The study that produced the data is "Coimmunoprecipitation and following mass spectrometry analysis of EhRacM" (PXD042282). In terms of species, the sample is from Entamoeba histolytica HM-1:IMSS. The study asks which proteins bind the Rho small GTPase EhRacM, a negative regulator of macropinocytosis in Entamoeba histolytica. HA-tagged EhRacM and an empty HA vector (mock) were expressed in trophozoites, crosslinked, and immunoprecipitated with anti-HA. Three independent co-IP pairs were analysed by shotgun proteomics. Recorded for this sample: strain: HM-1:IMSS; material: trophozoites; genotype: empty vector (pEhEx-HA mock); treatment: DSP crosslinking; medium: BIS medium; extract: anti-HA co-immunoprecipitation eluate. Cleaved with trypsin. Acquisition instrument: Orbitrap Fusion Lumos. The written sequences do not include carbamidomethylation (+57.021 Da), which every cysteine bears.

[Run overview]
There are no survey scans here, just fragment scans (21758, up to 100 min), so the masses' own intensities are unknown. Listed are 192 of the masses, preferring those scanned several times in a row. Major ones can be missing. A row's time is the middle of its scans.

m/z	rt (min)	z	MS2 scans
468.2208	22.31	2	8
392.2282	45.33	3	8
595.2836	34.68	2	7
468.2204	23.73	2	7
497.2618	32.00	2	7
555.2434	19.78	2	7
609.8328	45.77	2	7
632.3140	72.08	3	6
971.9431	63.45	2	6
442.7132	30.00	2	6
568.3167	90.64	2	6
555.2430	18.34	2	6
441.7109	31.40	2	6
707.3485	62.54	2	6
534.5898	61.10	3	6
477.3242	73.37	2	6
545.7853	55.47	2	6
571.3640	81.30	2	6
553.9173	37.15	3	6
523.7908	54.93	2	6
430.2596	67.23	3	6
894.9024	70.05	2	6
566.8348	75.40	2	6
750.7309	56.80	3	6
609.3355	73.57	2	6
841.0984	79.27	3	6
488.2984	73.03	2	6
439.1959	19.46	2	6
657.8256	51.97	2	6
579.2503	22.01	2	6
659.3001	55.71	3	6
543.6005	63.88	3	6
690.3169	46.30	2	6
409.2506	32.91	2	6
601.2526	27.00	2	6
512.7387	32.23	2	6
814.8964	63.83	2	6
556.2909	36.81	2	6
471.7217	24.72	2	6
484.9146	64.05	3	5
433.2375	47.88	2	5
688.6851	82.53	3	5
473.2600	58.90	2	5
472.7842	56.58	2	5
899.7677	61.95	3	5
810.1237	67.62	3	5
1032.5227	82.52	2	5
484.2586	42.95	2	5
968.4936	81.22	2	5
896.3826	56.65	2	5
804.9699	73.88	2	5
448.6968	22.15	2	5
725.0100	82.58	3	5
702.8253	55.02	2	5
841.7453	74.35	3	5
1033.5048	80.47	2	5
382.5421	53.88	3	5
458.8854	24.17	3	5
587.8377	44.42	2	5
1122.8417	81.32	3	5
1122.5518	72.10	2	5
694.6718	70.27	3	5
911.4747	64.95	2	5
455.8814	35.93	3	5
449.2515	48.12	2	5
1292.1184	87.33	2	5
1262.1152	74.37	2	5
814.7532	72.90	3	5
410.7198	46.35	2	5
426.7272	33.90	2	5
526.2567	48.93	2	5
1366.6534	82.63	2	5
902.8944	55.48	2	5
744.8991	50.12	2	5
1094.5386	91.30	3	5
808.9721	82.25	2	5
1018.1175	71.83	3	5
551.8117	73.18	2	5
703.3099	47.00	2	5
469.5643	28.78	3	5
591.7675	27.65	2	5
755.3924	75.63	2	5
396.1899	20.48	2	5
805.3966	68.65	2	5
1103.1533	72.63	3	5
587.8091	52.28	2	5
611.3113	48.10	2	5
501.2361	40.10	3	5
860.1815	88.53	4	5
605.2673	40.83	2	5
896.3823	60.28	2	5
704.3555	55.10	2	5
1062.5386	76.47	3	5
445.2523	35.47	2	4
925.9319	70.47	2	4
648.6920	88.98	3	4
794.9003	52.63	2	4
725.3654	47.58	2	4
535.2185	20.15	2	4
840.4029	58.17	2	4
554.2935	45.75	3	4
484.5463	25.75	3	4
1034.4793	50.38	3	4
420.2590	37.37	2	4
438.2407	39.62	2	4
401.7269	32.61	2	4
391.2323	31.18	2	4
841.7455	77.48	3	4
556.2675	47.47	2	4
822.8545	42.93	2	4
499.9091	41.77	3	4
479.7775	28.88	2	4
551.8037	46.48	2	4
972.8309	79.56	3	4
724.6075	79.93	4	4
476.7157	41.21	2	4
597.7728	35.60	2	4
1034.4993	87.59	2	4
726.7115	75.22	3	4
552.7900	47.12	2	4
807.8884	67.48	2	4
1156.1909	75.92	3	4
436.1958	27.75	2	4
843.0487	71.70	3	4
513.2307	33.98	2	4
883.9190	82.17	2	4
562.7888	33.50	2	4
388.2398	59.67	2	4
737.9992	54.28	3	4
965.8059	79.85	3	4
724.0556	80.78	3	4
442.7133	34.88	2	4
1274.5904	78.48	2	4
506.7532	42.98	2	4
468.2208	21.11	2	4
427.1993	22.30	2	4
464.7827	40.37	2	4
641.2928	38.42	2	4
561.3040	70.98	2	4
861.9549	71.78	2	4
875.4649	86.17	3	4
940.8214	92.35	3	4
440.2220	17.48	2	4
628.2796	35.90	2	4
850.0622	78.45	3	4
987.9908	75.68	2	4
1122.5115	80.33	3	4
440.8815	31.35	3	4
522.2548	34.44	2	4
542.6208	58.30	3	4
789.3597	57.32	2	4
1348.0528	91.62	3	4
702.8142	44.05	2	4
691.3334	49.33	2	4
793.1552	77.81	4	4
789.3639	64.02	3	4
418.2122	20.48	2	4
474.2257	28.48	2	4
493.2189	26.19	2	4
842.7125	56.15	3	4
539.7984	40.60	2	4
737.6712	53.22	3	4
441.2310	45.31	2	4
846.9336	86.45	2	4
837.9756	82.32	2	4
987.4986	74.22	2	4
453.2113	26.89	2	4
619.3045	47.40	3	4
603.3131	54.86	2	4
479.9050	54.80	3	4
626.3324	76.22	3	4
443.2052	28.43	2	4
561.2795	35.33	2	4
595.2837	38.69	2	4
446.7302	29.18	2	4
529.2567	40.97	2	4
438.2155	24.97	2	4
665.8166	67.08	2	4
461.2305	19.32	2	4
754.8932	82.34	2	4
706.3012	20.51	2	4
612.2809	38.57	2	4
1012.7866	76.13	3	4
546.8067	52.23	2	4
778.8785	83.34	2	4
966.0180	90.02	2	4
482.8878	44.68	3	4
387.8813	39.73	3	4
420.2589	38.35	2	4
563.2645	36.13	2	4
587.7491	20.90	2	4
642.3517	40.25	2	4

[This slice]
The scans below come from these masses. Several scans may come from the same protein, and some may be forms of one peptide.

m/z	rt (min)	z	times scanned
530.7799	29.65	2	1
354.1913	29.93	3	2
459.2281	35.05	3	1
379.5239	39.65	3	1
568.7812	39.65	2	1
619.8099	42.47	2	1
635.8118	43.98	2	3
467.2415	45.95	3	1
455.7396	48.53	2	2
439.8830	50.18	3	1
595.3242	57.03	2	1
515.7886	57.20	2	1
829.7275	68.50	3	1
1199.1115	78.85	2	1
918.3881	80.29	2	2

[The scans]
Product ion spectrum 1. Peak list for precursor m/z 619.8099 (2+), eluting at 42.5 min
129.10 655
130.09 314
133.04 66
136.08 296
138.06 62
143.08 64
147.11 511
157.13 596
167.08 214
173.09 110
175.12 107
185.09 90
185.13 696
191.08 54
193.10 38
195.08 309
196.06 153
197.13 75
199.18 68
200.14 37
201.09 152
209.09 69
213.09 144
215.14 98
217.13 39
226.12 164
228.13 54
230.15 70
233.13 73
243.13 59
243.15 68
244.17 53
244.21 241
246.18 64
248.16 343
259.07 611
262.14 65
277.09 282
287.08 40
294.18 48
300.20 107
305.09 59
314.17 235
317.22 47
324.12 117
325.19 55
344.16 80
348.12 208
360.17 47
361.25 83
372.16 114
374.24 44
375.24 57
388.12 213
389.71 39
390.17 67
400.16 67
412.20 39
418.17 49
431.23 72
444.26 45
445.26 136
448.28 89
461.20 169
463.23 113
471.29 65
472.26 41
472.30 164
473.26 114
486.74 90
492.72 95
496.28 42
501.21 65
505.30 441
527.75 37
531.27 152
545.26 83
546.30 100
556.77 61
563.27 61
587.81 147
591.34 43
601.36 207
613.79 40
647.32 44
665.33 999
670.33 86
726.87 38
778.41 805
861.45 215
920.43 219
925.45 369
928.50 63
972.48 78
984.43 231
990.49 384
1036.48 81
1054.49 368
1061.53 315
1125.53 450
Assignment: IAEM[+15.9949]ICGSITK
Assignment confidence: near certain
Matched peaks: 147.11 (y1 +K) | 248.16 (y2 +T) | 361.25 (y3 +I) | 448.28 (y4 +S) | 505.30 (y5 +G) | 665.33 (y6 +C) | 778.41 (y7 +I) | 389.71 (y7^2) | 925.45 (y8 +M[+15.9949]) | 463.23 (y8^2) | 1054.49 (y9 +E) | 527.75 (y9^2) | 1125.53 (y10 +A) | 563.27 (y10^2) | 185.13 (b2 +IA) | 314.17 (b3 +E) | 461.20 (b4 +M[+15.9949]) | 129.10 (y1-H2O) | 130.09 (y1-NH3) | 230.15 (y2-H2O) | 647.32 (y6-H2O) | 861.45 (y8-CH4SO) | 431.23 (y8-CH4SO^2) | 990.49 (y9-CH4SO) | 1036.48 (y9-H2O) | 1061.53 (y10-CH4SO) | 531.27 (y10-CH4SO^2) | 157.13 (a2) | 587.81 (precursor-CH4SO^2) | 173.09 (internal AE-CO) | 197.13 (internal IT-H2O) | 201.09 (internal AE) | 215.14 (internal IT) | 259.07 (internal EM[+15.9949]-H2O) | 277.09 (internal EM[+15.9949]) | 287.08 (internal CGS-H2O) | 305.09 (internal CGS) | 348.12 (internal AEM[+15.9949]) | 372.16 (internal EM[+15.9949]I-H2O) | 390.17 (internal EM[+15.9949]I) | 418.17 (internal ICGS) | 133.04 (imm C(cam))

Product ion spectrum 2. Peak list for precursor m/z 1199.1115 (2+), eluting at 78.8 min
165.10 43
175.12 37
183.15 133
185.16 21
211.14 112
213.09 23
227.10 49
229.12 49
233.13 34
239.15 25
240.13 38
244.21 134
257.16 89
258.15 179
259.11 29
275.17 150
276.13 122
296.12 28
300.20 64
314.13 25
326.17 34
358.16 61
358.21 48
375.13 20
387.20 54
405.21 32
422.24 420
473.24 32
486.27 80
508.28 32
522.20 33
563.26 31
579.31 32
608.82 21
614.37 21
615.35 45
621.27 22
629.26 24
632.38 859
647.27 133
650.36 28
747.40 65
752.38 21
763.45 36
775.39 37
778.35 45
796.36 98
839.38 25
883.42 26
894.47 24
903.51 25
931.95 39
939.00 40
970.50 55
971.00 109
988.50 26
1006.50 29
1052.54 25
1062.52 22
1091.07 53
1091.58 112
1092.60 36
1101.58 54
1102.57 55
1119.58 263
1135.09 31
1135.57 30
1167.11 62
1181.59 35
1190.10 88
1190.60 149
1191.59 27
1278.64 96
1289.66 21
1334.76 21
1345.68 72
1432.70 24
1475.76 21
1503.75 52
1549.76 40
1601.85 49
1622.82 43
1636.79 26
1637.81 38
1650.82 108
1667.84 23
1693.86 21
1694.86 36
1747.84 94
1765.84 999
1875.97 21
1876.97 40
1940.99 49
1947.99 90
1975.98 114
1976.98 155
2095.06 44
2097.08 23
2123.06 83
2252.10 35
Assignment: ESPYYRPLLPESAFDPIFQK
Assignment confidence: near certain
Matched peaks: 275.17 (y2 +QK) | 422.24 (y3 +F) | 632.38 (y5 +PI) | 747.40 (y6 +D) | 894.47 (y7 +F) | 1052.54 (y9 +SA) | 1181.59 (y10 +E) | 1278.64 (y11 +P) | 1601.85 (y14 +PLL) | 1091.07 (y18^2) | 314.13 (b3 +ESP) | 796.36 (b6 +YYR) | 1006.50 (b8 +PL) | 1119.58 (b9 +L) | 608.82 (b10^2 +P) | 1345.68 (b11 +E) | 1432.70 (b12 +S) | 1503.75 (b13 +A) | 752.38 (b13^2) | 1650.82 (b14 +F) | 1765.84 (b15 +D) | 883.42 (b15^2) | 931.95 (b16^2 +P) | 1975.98 (b17 +I) | 988.50 (b17^2) | 2123.06 (b18 +F) | 257.16 (y2-H2O) | 258.15 (y2-NH3) | 405.21 (y3-NH3) | 615.35 (y5-NH3) | 296.12 (b3-H2O) | 778.35 (b6-H2O) | 1101.58 (b9-H2O) | 1102.57 (b9-NH3) | 1747.84 (b15-H2O) | 1091.58 (a9) | 1622.82 (a14) | 1947.99 (a17) | 2095.06 (a18) | 1190.10 (precursor-H2O^2) | 1190.60 (precursor-NH3^2) | 183.15 (internal PL-CO) | 211.14 (internal PL) | 213.09 (internal DP) | 227.10 (internal PE) | 276.13 (internal FQ) | 326.17 (internal DPI) | 358.21 (internal PIF) | 473.24 (internal FDPI) | 486.27 (internal PIFQ) | 647.27 (internal PESAFD) | 1976.98 (b17 13C)

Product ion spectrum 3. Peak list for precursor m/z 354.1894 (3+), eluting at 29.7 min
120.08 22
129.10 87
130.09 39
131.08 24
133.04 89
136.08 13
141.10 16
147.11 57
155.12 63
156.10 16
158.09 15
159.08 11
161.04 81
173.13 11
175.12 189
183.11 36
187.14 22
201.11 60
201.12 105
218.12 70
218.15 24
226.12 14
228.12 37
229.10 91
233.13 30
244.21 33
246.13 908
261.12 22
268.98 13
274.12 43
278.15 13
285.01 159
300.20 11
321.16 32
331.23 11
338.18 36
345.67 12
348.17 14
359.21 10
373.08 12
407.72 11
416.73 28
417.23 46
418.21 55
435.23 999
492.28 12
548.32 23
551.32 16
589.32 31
Assignment: DIDKEELAK
Assignment confidence: very likely
Matched peaks: 147.11 (y1 +K) | 218.15 (y2 +A) | 331.23 (y3 +L) | 589.32 (y5 +EE) | 359.21 (y6^2 +K) | 416.73 (y7^2 +D) | 278.15 (y7^3) | 129.10 (y1-H2O) | 130.09 (y1-NH3) | 407.72 (y7-H2O^2) | 201.12 (a2)

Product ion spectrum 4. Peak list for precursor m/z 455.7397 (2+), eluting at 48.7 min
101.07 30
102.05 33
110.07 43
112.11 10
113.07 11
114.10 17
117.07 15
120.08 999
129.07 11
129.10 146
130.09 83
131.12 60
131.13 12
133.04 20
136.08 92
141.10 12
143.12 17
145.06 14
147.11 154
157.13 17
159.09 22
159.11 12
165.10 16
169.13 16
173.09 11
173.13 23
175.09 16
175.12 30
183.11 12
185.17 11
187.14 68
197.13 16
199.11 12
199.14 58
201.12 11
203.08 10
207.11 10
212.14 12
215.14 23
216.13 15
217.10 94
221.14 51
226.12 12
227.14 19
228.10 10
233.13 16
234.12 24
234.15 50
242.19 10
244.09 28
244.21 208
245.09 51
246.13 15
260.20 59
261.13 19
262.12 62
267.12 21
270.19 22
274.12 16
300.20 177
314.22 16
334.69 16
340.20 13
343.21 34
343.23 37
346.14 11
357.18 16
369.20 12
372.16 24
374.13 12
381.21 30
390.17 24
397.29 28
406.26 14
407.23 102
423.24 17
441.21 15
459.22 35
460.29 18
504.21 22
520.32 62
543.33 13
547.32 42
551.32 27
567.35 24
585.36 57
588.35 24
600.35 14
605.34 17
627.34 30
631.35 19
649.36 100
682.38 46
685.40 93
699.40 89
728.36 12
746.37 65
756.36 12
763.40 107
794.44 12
Assignment: FNEIM[+15.9949]LK
Assignment confidence: near certain
Matched peaks: 147.11 (y1 +K) | 260.20 (y2 +L) | 407.23 (y3 +M[+15.9949]) | 520.32 (y4 +I) | 649.36 (y5 +E) | 763.40 (y6 +N) | 262.12 (b2 +FN) | 129.10 (y1-H2O) | 130.09 (y1-NH3) | 242.19 (y2-H2O) | 343.23 (y3-CH4SO) | 585.36 (y5-CH4SO) | 631.35 (y5-H2O) | 699.40 (y6-CH4SO) | 746.37 (y6-NH3) | 245.09 (b2-NH3) | 374.13 (b3-NH3) | 234.12 (a2) | 233.13 (internal IM[+15.9949]-CO) | 244.09 (internal NE) | 261.13 (internal IM[+15.9949]) | 357.18 (internal NEI) | 372.16 (internal EIM[+15.9949]-H2O) | 390.17 (internal EIM[+15.9949]) | 504.21 (internal NEIM[+15.9949]) | 102.05 (imm E) | 120.08 (imm F)

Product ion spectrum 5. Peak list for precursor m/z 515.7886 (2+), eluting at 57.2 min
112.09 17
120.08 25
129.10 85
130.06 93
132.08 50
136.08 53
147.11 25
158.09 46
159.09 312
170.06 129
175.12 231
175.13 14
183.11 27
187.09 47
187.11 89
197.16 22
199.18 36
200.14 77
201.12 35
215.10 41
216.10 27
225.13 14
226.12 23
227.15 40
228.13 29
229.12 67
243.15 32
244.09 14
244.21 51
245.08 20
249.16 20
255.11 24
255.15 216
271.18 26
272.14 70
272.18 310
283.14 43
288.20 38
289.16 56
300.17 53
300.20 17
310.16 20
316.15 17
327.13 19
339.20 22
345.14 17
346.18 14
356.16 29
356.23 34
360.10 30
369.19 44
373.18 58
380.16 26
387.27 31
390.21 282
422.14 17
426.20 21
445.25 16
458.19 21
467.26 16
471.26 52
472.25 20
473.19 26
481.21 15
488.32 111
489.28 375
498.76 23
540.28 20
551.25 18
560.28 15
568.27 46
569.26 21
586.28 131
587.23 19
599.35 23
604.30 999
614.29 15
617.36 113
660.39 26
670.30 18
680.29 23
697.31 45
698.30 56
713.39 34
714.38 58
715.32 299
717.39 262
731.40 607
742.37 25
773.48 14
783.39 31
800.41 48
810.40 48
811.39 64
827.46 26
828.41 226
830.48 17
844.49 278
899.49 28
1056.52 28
Assignment: WLNETVIR
Assignment confidence: near certain
Matched peaks: 175.12 (y1 +R) | 288.20 (y2 +I) | 387.27 (y3 +V) | 488.32 (y4 +T) | 617.36 (y5 +E) | 731.40 (y6 +N) | 844.49 (y7 +L) | 300.17 (b2 +WL) | 158.09 (y1-NH3) | 271.18 (y2-NH3) | 599.35 (y5-H2O) | 713.39 (y6-H2O) | 714.38 (y6-NH3) | 827.46 (y7-NH3) | 272.18 (a2) | 327.13 (internal NET-H2O) | 345.14 (internal NET) | 112.09 (imm R-NH3) | 159.09 (imm W)

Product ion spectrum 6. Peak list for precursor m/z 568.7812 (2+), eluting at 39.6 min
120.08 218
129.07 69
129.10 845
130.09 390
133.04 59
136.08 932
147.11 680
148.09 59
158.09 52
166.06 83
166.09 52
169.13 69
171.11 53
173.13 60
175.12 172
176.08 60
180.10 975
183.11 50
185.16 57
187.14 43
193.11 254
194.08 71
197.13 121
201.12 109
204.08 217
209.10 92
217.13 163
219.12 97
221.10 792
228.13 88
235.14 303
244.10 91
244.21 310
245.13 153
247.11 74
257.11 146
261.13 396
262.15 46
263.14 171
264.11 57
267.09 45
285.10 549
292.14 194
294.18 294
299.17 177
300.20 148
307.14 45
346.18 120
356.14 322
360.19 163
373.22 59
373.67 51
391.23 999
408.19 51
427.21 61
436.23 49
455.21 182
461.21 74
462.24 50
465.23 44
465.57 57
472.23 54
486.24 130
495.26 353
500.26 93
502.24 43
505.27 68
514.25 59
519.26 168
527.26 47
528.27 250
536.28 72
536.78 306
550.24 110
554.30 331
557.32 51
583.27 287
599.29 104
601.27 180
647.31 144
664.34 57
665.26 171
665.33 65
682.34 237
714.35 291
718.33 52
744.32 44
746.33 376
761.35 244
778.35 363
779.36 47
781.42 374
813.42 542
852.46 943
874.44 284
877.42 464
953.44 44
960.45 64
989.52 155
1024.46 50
Assignment: M[+15.9949]HAVQYPFK
Assignment confidence: near certain
Matched peaks: 147.11 (y1 +K) | 294.18 (y2 +F) | 391.23 (y3 +P) | 554.30 (y4 +Y) | 781.42 (y6 +VQ) | 852.46 (y7 +A) | 989.52 (y8 +H) | 495.26 (y8^2) | 285.10 (b2 +M[+15.9949]H) | 356.14 (b3 +A) | 455.21 (b4 +V) | 583.27 (b5 +Q) | 746.33 (b6 +Y) | 373.67 (b6^2) | 129.10 (y1-H2O) | 130.09 (y1-NH3) | 373.22 (y3-H2O) | 665.33 (y5-NH3) | 221.10 (b2-CH4SO) | 267.09 (b2-H2O) | 292.14 (b3-CH4SO) | 519.26 (b5-CH4SO) | 257.11 (a2) | 427.21 (a4) | 718.33 (a6) | 536.78 (precursor-CH4SO^2) | 171.11 (internal AV) | 209.10 (internal HA) | 217.13 (internal PF-CO) | 228.13 (internal VQ) | 245.13 (internal PF) | 299.17 (internal AVQ) | 408.19 (internal YPF) | 436.23 (internal HAVQ) | 462.24 (internal AVQY) | 120.08 (imm F) | 136.08 (imm Y)

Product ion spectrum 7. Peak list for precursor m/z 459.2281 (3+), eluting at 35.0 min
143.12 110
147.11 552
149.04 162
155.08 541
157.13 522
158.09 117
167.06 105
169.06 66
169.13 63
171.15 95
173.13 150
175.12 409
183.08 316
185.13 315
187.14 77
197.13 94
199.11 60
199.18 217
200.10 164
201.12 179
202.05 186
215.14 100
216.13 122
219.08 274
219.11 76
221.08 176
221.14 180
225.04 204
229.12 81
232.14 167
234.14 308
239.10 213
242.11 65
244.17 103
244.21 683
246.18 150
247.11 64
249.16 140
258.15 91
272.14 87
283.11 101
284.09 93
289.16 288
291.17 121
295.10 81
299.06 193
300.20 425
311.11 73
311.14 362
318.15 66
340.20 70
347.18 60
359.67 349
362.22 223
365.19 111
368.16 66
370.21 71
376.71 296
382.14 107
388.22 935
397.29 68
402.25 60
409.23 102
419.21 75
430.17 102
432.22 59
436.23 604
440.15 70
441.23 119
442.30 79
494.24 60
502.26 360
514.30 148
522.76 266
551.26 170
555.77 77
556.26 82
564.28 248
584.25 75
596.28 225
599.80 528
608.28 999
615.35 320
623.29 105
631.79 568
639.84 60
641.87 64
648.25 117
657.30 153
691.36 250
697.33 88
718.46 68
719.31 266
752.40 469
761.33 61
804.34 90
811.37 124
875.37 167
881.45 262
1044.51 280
Assignment: IAM[+15.9949]YEHLNPGSK
Assignment confidence: near certain
Matched peaks: 147.11 (y1 +K) | 234.14 (y2 +S) | 291.17 (y3 +G) | 388.22 (y4 +P) | 502.26 (y5 +N) | 615.35 (y6 +L) | 752.40 (y7 +H) | 376.71 (y7^2) | 881.45 (y8 +E) | 441.23 (y8^2) | 1044.51 (y9 +Y) | 522.76 (y9^2) | 596.28 (y10^2 +M[+15.9949]) | 631.79 (y11^2 +A) | 185.13 (b2 +IA) | 761.33 (b6) | 216.13 (y2-H2O) | 370.21 (y4-H2O) | 432.22 (y8-H2O^2) | 564.28 (y10-CH4SO^2) | 599.80 (y11-CH4SO^2) | 697.33 (b6-CH4SO) | 157.13 (a2) | 242.11 (internal PGS) | 365.19 (internal HLN) | 382.14 (internal AM[+15.9949]Y) | 430.17 (internal YEH) | 440.15 (internal M[+15.9949]YE) | 494.24 (internal EHLN)

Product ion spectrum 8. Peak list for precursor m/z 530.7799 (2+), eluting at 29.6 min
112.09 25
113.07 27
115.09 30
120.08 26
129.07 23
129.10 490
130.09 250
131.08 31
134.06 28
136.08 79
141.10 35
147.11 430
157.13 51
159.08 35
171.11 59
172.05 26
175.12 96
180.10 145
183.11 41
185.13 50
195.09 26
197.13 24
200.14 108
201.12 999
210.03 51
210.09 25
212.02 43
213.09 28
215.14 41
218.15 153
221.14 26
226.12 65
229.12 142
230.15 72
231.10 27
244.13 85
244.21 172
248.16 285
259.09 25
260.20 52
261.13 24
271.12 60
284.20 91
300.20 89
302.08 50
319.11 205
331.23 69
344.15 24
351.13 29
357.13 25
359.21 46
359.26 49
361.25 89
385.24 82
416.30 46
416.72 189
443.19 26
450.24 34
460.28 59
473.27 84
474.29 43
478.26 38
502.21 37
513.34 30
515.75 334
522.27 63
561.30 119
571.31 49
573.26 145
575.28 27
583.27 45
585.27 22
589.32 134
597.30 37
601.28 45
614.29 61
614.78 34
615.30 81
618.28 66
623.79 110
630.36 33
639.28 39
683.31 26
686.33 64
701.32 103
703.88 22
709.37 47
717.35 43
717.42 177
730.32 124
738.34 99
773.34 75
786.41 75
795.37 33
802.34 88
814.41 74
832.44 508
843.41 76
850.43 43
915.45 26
Same neutral mass as scan 3, at another charge and at about the same time. Recurring here: scan 3's y1, y2, y3, y5, y6^2 and y7^2.
Assignment: DIDKEELAK
Assignment confidence: near certain
Matched peaks: 147.11 (y1 +K) | 218.15 (y2 +A) | 331.23 (y3 +L) | 460.28 (y4 +E) | 589.32 (y5 +E) | 717.42 (y6 +K) | 359.21 (y6^2) | 832.44 (y7 +D) | 416.72 (y7^2) | 473.27 (y8^2 +I) | 229.12 (b2 +DI) | 344.15 (b3 +D) | 601.28 (b5 +KE) | 730.32 (b6 +E) | 843.41 (b7 +L) | 129.10 (y1-H2O) | 130.09 (y1-NH3) | 200.14 (y2-H2O) | 571.31 (y5-H2O) | 583.27 (b5-H2O) | 201.12 (a2) | 522.27 (precursor-NH3^2) | 157.13 (internal LA-CO) | 185.13 (internal LA) | 231.10 (internal EE-CO) | 244.13 (internal DK) | 259.09 (internal EE) | 502.21 (internal DKEE)

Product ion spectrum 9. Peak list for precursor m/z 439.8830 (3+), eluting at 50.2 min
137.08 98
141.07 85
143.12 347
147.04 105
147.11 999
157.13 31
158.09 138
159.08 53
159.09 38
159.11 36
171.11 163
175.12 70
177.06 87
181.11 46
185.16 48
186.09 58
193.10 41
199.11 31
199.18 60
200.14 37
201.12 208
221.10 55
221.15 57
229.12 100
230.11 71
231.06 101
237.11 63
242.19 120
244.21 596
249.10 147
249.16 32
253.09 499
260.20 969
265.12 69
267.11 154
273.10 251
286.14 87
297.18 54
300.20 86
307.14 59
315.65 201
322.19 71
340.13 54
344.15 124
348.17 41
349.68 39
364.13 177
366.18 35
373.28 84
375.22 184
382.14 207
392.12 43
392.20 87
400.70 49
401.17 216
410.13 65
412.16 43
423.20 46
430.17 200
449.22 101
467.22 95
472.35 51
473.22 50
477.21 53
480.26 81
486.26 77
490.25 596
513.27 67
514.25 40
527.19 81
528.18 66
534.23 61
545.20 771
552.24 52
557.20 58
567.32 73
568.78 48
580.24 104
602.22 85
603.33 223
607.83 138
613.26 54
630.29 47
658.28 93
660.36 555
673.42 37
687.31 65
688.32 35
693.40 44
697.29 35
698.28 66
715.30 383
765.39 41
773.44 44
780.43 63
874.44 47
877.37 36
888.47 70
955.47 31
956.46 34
Assignment: YEHDIGLDDIK
Assignment confidence: near certain
Matched peaks: 147.11 (y1 +K) | 260.20 (y2 +I) | 375.22 (y3 +D) | 490.25 (y4 +D) | 603.33 (y5 +L) | 660.36 (y6 +G) | 773.44 (y7 +I) | 888.47 (y8 +D) | 513.27 (y9^2 +H) | 430.17 (b3 +YEH) | 545.20 (b4 +D) | 273.10 (b4^2) | 658.28 (b5 +I) | 715.30 (b6 +G) | 242.19 (y2-H2O) | 568.78 (y10-H2O^2) | 412.16 (b3-H2O) | 527.19 (b4-H2O) | 697.29 (b6-H2O) | 265.12 (a2) | 630.29 (a5) | 687.31 (a6) | 143.12 (internal IG-CO) | 171.11 (internal IG) | 201.12 (internal DI-CO) | 229.12 (internal DI) | 231.06 (internal DD) | 249.10 (internal EH-H2O) | 253.09 (internal HD) | 267.11 (internal EH) | 286.14 (internal DIG) | 344.15 (internal LDD) | 364.13 (internal EHD-H2O) | 366.18 (internal HDI) | 382.14 (internal EHD) | 401.17 (internal GLDD) | 423.20 (internal HDIG)

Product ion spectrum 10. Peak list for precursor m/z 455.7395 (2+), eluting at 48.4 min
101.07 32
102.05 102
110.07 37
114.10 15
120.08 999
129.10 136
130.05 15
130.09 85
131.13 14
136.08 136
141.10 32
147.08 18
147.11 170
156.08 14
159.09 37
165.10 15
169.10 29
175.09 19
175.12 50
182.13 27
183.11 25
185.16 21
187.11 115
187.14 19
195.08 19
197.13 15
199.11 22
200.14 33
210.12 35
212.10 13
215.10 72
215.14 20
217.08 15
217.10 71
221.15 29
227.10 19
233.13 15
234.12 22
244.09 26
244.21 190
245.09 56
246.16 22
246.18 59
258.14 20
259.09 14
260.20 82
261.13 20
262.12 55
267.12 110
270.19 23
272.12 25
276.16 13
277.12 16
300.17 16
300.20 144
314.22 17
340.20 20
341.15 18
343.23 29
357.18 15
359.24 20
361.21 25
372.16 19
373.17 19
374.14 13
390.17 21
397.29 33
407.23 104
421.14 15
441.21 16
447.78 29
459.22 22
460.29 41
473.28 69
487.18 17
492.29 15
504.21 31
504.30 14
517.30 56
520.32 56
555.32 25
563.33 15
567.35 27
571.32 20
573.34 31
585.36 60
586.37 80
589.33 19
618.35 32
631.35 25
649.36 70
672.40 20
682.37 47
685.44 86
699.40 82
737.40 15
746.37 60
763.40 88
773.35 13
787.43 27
The same precursor as scan 4 and at about the same time. The peaks in common include that scan's b2, y1, y2, y3, y4, y5 and y6.
Assignment: FNEIM[+15.9949]LK
Assignment confidence: near certain
Matched peaks: 147.11 (y1 +K) | 260.20 (y2 +L) | 407.23 (y3 +M[+15.9949]) | 520.32 (y4 +I) | 649.36 (y5 +E) | 763.40 (y6 +N) | 262.12 (b2 +FN) | 129.10 (y1-H2O) | 130.09 (y1-NH3) | 343.23 (y3-CH4SO) | 585.36 (y5-CH4SO) | 631.35 (y5-H2O) | 699.40 (y6-CH4SO) | 746.37 (y6-NH3) | 245.09 (b2-NH3) | 374.14 (b3-NH3) | 234.12 (a2) | 357.18 (internal NEI) | 372.16 (internal EIM[+15.9949]-H2O) | 390.17 (internal EIM[+15.9949]) | 504.21 (internal NEIM[+15.9949]) | 102.05 (imm E) | 120.08 (imm F)

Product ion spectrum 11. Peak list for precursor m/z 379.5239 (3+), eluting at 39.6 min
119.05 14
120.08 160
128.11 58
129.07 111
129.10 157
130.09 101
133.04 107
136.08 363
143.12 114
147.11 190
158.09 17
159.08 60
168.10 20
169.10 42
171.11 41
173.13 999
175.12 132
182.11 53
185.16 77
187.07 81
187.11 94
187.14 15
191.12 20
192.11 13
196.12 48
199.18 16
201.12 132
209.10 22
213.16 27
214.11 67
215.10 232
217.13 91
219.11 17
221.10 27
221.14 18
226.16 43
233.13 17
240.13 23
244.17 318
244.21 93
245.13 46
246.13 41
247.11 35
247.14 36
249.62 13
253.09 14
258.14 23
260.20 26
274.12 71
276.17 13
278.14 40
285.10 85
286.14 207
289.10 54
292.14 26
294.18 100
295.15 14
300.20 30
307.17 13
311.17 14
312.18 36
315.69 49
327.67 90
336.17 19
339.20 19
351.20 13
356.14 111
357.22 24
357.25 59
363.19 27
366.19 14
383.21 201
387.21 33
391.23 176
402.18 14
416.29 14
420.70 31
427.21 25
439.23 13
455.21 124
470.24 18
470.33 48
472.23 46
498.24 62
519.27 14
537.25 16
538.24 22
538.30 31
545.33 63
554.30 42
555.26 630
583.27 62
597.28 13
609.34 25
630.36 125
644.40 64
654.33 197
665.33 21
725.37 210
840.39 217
Same neutral mass as scan 6, in a different charge state and at about the same time. Recurring here: that scan's b2, b3, b4, b5, y1, y2, y3 and y4.
Assignment: M[+15.9949]HAVQYPFK
Assignment confidence: near certain
Matched peaks: 147.11 (y1 +K) | 294.18 (y2 +F) | 391.23 (y3 +P) | 196.12 (y3^2) | 554.30 (y4 +Y) | 285.10 (b2 +M[+15.9949]H) | 356.14 (b3 +A) | 455.21 (b4 +V) | 583.27 (b5 +Q) | 129.10 (y1-H2O) | 130.09 (y1-NH3) | 276.17 (y2-H2O) | 665.33 (y5-NH3) | 221.10 (b2-CH4SO) | 292.14 (b3-CH4SO) | 519.27 (b5-CH4SO) | 427.21 (a4) | 120.08 (imm F) | 136.08 (imm Y)

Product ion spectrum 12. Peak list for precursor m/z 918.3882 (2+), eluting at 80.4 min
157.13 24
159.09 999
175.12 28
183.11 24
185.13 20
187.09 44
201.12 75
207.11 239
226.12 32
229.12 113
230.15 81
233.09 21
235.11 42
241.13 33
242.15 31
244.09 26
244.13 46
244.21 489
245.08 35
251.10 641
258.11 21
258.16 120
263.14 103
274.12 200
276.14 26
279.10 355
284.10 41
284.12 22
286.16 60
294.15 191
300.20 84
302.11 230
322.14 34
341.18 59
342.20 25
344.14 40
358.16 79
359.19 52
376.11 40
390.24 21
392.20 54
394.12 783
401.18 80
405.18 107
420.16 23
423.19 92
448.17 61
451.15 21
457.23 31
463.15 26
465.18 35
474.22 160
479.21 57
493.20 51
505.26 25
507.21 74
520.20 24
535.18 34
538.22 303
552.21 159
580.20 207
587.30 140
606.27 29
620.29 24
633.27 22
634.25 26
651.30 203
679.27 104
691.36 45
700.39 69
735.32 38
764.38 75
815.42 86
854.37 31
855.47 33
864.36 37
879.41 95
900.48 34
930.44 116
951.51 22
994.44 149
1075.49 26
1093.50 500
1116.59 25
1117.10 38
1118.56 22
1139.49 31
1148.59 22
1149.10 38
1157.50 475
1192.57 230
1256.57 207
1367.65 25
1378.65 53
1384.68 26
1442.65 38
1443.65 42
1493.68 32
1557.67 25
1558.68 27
Assignment: DYDWVYDDIIDEM[+15.9949]K
Assignment confidence: near certain
Matched peaks: 294.15 (y2 +M[+15.9949]K) | 423.19 (y3 +E) | 538.22 (y4 +D) | 651.30 (y5 +I) | 764.38 (y6 +I) | 879.41 (y7 +D) | 994.44 (y8 +D) | 1157.50 (y9 +Y) | 1256.57 (y10 +V) | 1442.65 (y11 +W) | 1557.67 (y12 +D) | 279.10 (b2 +DY) | 394.12 (b3 +D) | 580.20 (b4 +W) | 679.27 (b5 +V) | 230.15 (y2-CH4SO) | 276.14 (y2-H2O) | 359.19 (y3-CH4SO) | 405.18 (y3-H2O) | 474.22 (y4-CH4SO) | 587.30 (y5-CH4SO) | 700.39 (y6-CH4SO) | 815.42 (y7-CH4SO) | 930.44 (y8-CH4SO) | 1093.50 (y9-CH4SO) | 1139.49 (y9-H2O) | 1192.57 (y10-CH4SO) | 1378.65 (y11-CH4SO) | 1493.68 (y12-CH4SO) | 376.11 (b3-H2O) | 251.10 (a2) | 552.21 (a4) | 201.12 (internal DI-CO) | 229.12 (internal DI) | 245.08 (internal DE) | 258.16 (internal WV-CO) | 263.14 (internal VY) | 274.12 (internal DW-CO) | 286.16 (internal WV) | 302.11 (internal DW) | 342.20 (internal DII) | 344.14 (internal DDI) | 358.16 (internal IDE) | 401.18 (internal DWV) | 457.23 (internal DDII) | 465.18 (internal YDW) | 507.21 (internal YDDI) | 159.09 (imm W) | 1443.65 (y11 13C) | 1558.68 (y12 13C)

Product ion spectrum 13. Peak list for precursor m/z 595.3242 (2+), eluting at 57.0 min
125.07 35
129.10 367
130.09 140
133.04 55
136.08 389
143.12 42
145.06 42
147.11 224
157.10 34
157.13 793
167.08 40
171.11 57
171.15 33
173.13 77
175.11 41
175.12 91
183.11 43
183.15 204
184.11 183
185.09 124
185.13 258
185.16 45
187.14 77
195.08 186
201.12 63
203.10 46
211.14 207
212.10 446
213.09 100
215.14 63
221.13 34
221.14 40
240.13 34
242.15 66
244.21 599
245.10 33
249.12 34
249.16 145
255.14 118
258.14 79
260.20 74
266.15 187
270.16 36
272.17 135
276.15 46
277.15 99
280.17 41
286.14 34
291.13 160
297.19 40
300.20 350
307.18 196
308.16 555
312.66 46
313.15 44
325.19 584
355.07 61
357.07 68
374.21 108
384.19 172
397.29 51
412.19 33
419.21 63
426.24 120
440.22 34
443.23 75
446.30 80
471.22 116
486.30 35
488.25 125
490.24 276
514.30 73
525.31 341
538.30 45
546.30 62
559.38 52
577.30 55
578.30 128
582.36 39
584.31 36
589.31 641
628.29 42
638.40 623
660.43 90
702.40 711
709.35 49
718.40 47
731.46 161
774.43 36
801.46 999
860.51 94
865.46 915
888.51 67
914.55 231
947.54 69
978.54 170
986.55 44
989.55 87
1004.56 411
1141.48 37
Assignment: NPLYIVAM[+15.9949]PR
Assignment confidence: near certain
Matched peaks: 175.12 (y1 +R) | 272.17 (y2 +P) | 419.21 (y3 +M[+15.9949]) | 490.24 (y4 +A) | 589.31 (y5 +V) | 702.40 (y6 +I) | 865.46 (y7 +Y) | 978.54 (y8 +L) | 538.30 (y9^2 +P) | 212.10 (b2 +NP) | 325.19 (b3 +L) | 488.25 (b4 +Y) | 255.14 (y2-NH3) | 426.24 (y4-CH4SO) | 525.31 (y5-CH4SO) | 638.40 (y6-CH4SO) | 801.46 (y7-CH4SO) | 914.55 (y8-CH4SO) | 195.08 (b2-NH3) | 307.18 (b3-H2O) | 308.16 (b3-NH3) | 471.22 (b4-NH3) | 584.31 (b5-NH3) | 184.11 (a2) | 297.19 (a3) | 374.21 (internal PLY) | 136.08 (imm Y)
Further peaks fit a co-eluting peptide: ALGSEATLSVIK/2 at m/z 594.85, with 147.11 (y1) | 185.13 (b2) | 242.15 (b3) | 260.20 (y2) | 446.30 (y4) | 559.38 (y5) | 660.43 (y6) | 731.46 (y7) | 860.51 (y8) | 947.54 (y9) | 1004.56 (y10)

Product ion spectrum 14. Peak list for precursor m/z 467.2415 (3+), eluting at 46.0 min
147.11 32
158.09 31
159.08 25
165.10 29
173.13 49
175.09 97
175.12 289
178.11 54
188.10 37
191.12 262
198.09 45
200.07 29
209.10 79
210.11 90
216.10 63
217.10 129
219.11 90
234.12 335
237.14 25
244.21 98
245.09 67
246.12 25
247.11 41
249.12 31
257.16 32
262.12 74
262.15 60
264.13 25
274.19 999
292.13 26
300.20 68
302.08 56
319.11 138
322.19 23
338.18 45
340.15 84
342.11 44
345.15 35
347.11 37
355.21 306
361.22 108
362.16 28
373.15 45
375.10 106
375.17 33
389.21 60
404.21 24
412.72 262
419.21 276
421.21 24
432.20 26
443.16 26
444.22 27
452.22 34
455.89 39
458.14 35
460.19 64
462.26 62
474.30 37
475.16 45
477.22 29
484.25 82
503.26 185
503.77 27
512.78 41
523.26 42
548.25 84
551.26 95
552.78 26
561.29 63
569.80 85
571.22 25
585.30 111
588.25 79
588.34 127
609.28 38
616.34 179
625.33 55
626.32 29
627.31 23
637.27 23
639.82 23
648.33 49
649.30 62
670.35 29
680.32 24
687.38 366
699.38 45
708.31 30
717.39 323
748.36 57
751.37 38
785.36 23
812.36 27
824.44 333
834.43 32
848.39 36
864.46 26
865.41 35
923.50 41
Assignment: NFNTVHALNDVR
Assignment confidence: near certain
Matched peaks: 175.12 (y1 +R) | 274.19 (y2 +V) | 389.21 (y3 +D) | 503.26 (y4 +N) | 616.34 (y5 +L) | 687.38 (y6 +A) | 824.44 (y7 +H) | 412.72 (y7^2) | 923.50 (y8 +V) | 462.26 (y8^2) | 512.78 (y9^2 +T) | 569.80 (y10^2 +N) | 262.12 (b2 +NF) | 158.09 (y1-NH3) | 257.16 (y2-NH3) | 670.35 (y6-NH3) | 404.21 (y7-NH3^2) | 503.77 (y9-H2O^2) | 561.29 (y10-NH3^2) | 245.09 (b2-NH3) | 234.12 (a2) | 188.10 (internal NT-CO) | 198.09 (internal NT-H2O) | 209.10 (internal HA) | 216.10 (internal NT) | 237.14 (internal VH) | 322.19 (internal HAL) | 338.18 (internal TVH) | 452.22 (internal NTVH)

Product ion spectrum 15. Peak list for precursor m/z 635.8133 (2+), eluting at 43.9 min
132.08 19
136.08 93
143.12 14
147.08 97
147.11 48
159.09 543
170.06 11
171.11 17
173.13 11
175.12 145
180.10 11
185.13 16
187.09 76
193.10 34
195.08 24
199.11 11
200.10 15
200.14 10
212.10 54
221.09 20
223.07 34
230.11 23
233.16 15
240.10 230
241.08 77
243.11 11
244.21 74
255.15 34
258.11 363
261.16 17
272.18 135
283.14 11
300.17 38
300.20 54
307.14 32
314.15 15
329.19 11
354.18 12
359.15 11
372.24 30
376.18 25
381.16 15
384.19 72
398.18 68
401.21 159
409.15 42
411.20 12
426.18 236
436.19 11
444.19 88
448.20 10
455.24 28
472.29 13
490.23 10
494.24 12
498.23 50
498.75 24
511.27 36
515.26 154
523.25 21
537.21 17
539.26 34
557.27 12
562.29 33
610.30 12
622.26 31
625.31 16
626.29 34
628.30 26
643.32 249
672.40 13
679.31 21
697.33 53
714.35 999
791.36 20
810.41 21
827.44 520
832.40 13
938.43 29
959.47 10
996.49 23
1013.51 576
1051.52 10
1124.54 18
Assignment: EQWIAQNPER
Assignment confidence: near certain
Matched peaks: 175.12 (y1 +R) | 401.21 (y3 +PE) | 515.26 (y4 +N) | 643.32 (y5 +Q) | 714.35 (y6 +A) | 827.44 (y7 +I) | 1013.51 (y8 +W) | 258.11 (b2 +EQ) | 444.19 (b3 +W) | 557.27 (b4 +I) | 628.30 (b5 +A) | 384.19 (y3-NH3) | 498.23 (y4-NH3) | 625.31 (y5-H2O) | 626.29 (y5-NH3) | 697.33 (y6-NH3) | 810.41 (y7-NH3) | 996.49 (y8-NH3) | 498.75 (y8-NH3^2) | 1124.54 (y9-NH3) | 562.29 (y9-H2O^2) | 240.10 (b2-H2O) | 241.08 (b2-NH3) | 426.18 (b3-H2O) | 539.26 (b4-H2O) | 610.30 (b5-H2O) | 230.11 (a2) | 185.13 (internal IA) | 200.10 (internal AQ) | 212.10 (internal NP) | 243.11 (internal QN) | 272.18 (internal WI-CO) | 300.17 (internal WI) | 314.15 (internal AQN) | 159.09 (imm W)

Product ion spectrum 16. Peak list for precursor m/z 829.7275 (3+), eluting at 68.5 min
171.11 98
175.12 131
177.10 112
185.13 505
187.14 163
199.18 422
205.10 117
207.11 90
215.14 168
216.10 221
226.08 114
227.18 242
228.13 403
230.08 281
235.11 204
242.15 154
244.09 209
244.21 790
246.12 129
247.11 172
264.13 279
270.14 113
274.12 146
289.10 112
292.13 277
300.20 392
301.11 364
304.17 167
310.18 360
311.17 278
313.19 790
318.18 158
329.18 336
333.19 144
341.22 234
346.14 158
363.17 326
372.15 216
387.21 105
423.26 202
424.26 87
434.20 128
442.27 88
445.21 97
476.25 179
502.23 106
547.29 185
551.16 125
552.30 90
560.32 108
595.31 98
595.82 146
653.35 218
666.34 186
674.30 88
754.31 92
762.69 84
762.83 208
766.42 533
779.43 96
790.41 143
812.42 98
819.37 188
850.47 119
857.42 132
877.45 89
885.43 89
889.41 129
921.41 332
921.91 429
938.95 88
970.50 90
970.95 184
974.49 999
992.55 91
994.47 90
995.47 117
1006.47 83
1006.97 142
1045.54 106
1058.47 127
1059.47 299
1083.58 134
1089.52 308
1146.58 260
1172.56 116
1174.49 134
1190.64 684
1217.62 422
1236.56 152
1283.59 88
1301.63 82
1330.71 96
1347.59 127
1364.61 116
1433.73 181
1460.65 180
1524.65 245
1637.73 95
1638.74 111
Assignment: AIQYAVGFLCQM[+15.9949]DPSHTELYK
Assignment confidence: near certain
Matched peaks: 310.18 (y2 +YK) | 423.26 (y3 +L) | 552.30 (y4 +E) | 653.35 (y5 +T) | 790.41 (y6 +H) | 877.45 (y7 +S) | 974.49 (y8 +P) | 1089.52 (y9 +D) | 1236.56 (y10 +M[+15.9949]) | 1364.61 (y11 +Q) | 1524.65 (y12 +C) | 762.83 (y12^2) | 1637.73 (y13 +L) | 819.37 (y13^2) | 921.41 (y15^2 +GF) | 970.95 (y16^2 +V) | 1006.47 (y17^2 +A) | 185.13 (b2 +AI) | 313.19 (b3 +Q) | 476.25 (b4 +Y) | 547.29 (b5 +A) | 1172.56 (y10-CH4SO) | 1347.59 (y11-NH3) | 674.30 (y11-NH3^2) | 1460.65 (y12-CH4SO) | 754.31 (y12-NH3^2) | 889.41 (y15-CH4SO^2) | 938.95 (y16-CH4SO^2) | 228.13 (internal AVG) | 304.17 (internal VGF) | 318.18 (internal GFL) | 363.17 (internal QYA) | 551.16 (internal CQM[+15.9949]D) | 921.91 (y15^2 13C) | 1006.97 (y17^2 13C) | 1638.74 (y13 13C)

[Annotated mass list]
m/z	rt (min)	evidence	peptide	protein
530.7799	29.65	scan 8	DIDKEELAK	Sulfotransferase (C4LV11)
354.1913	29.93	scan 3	DIDKEELAK	Sulfotransferase (C4LV11)
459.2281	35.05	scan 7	IAM[+15.9949]YEHLNPGSK	Sulfotransferase (C4LV11)
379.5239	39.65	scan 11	M[+15.9949]HAVQYPFK	Sulfotransferase (C4LV11)
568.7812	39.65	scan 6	M[+15.9949]HAVQYPFK	Sulfotransferase (C4LV11)
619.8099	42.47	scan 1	IAEM[+15.9949]ICGSITK	Sulfotransferase (C4LV11)
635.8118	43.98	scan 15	EQWIAQNPER	Sulfotransferase (C4LV11)
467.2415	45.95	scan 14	NFNTVHALNDVR	Sulfotransferase (C4LV11)
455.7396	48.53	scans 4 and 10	FNEIM[+15.9949]LK	Sulfotransferase (C4LV11)
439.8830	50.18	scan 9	YEHDIGLDDIK	Sulfotransferase (C4LV11)
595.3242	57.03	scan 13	NPLYIVAM[+15.9949]PR	Sulfotransferase (C4LV11)
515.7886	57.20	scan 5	WLNETVIR	Sulfotransferase (C4LV11)
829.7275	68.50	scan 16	AIQYAVGFLCQM[+15.9949]DPSHTELYK	Sulfotransferase (C4LV11)
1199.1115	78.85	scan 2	ESPYYRPLLPESAFDPIFQK	Sulfotransferase (C4LV11)
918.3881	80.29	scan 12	DYDWVYDDIIDEM[+15.9949]K	Sulfotransferase (C4LV11)

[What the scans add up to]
- Scans 1, 2, 3, 4, 5, 6, 7, 8, 9, 10, 11, 12, 13, 14, 15 and 16: 13 peptides of Sulfotransferase (EHI_092490, C4LV11). These scans cover residues 14-54, 110-118, 123-132, 151-162, 172-182, 187-198, 234-256, 314-339 and 346-355 of its 449 residues.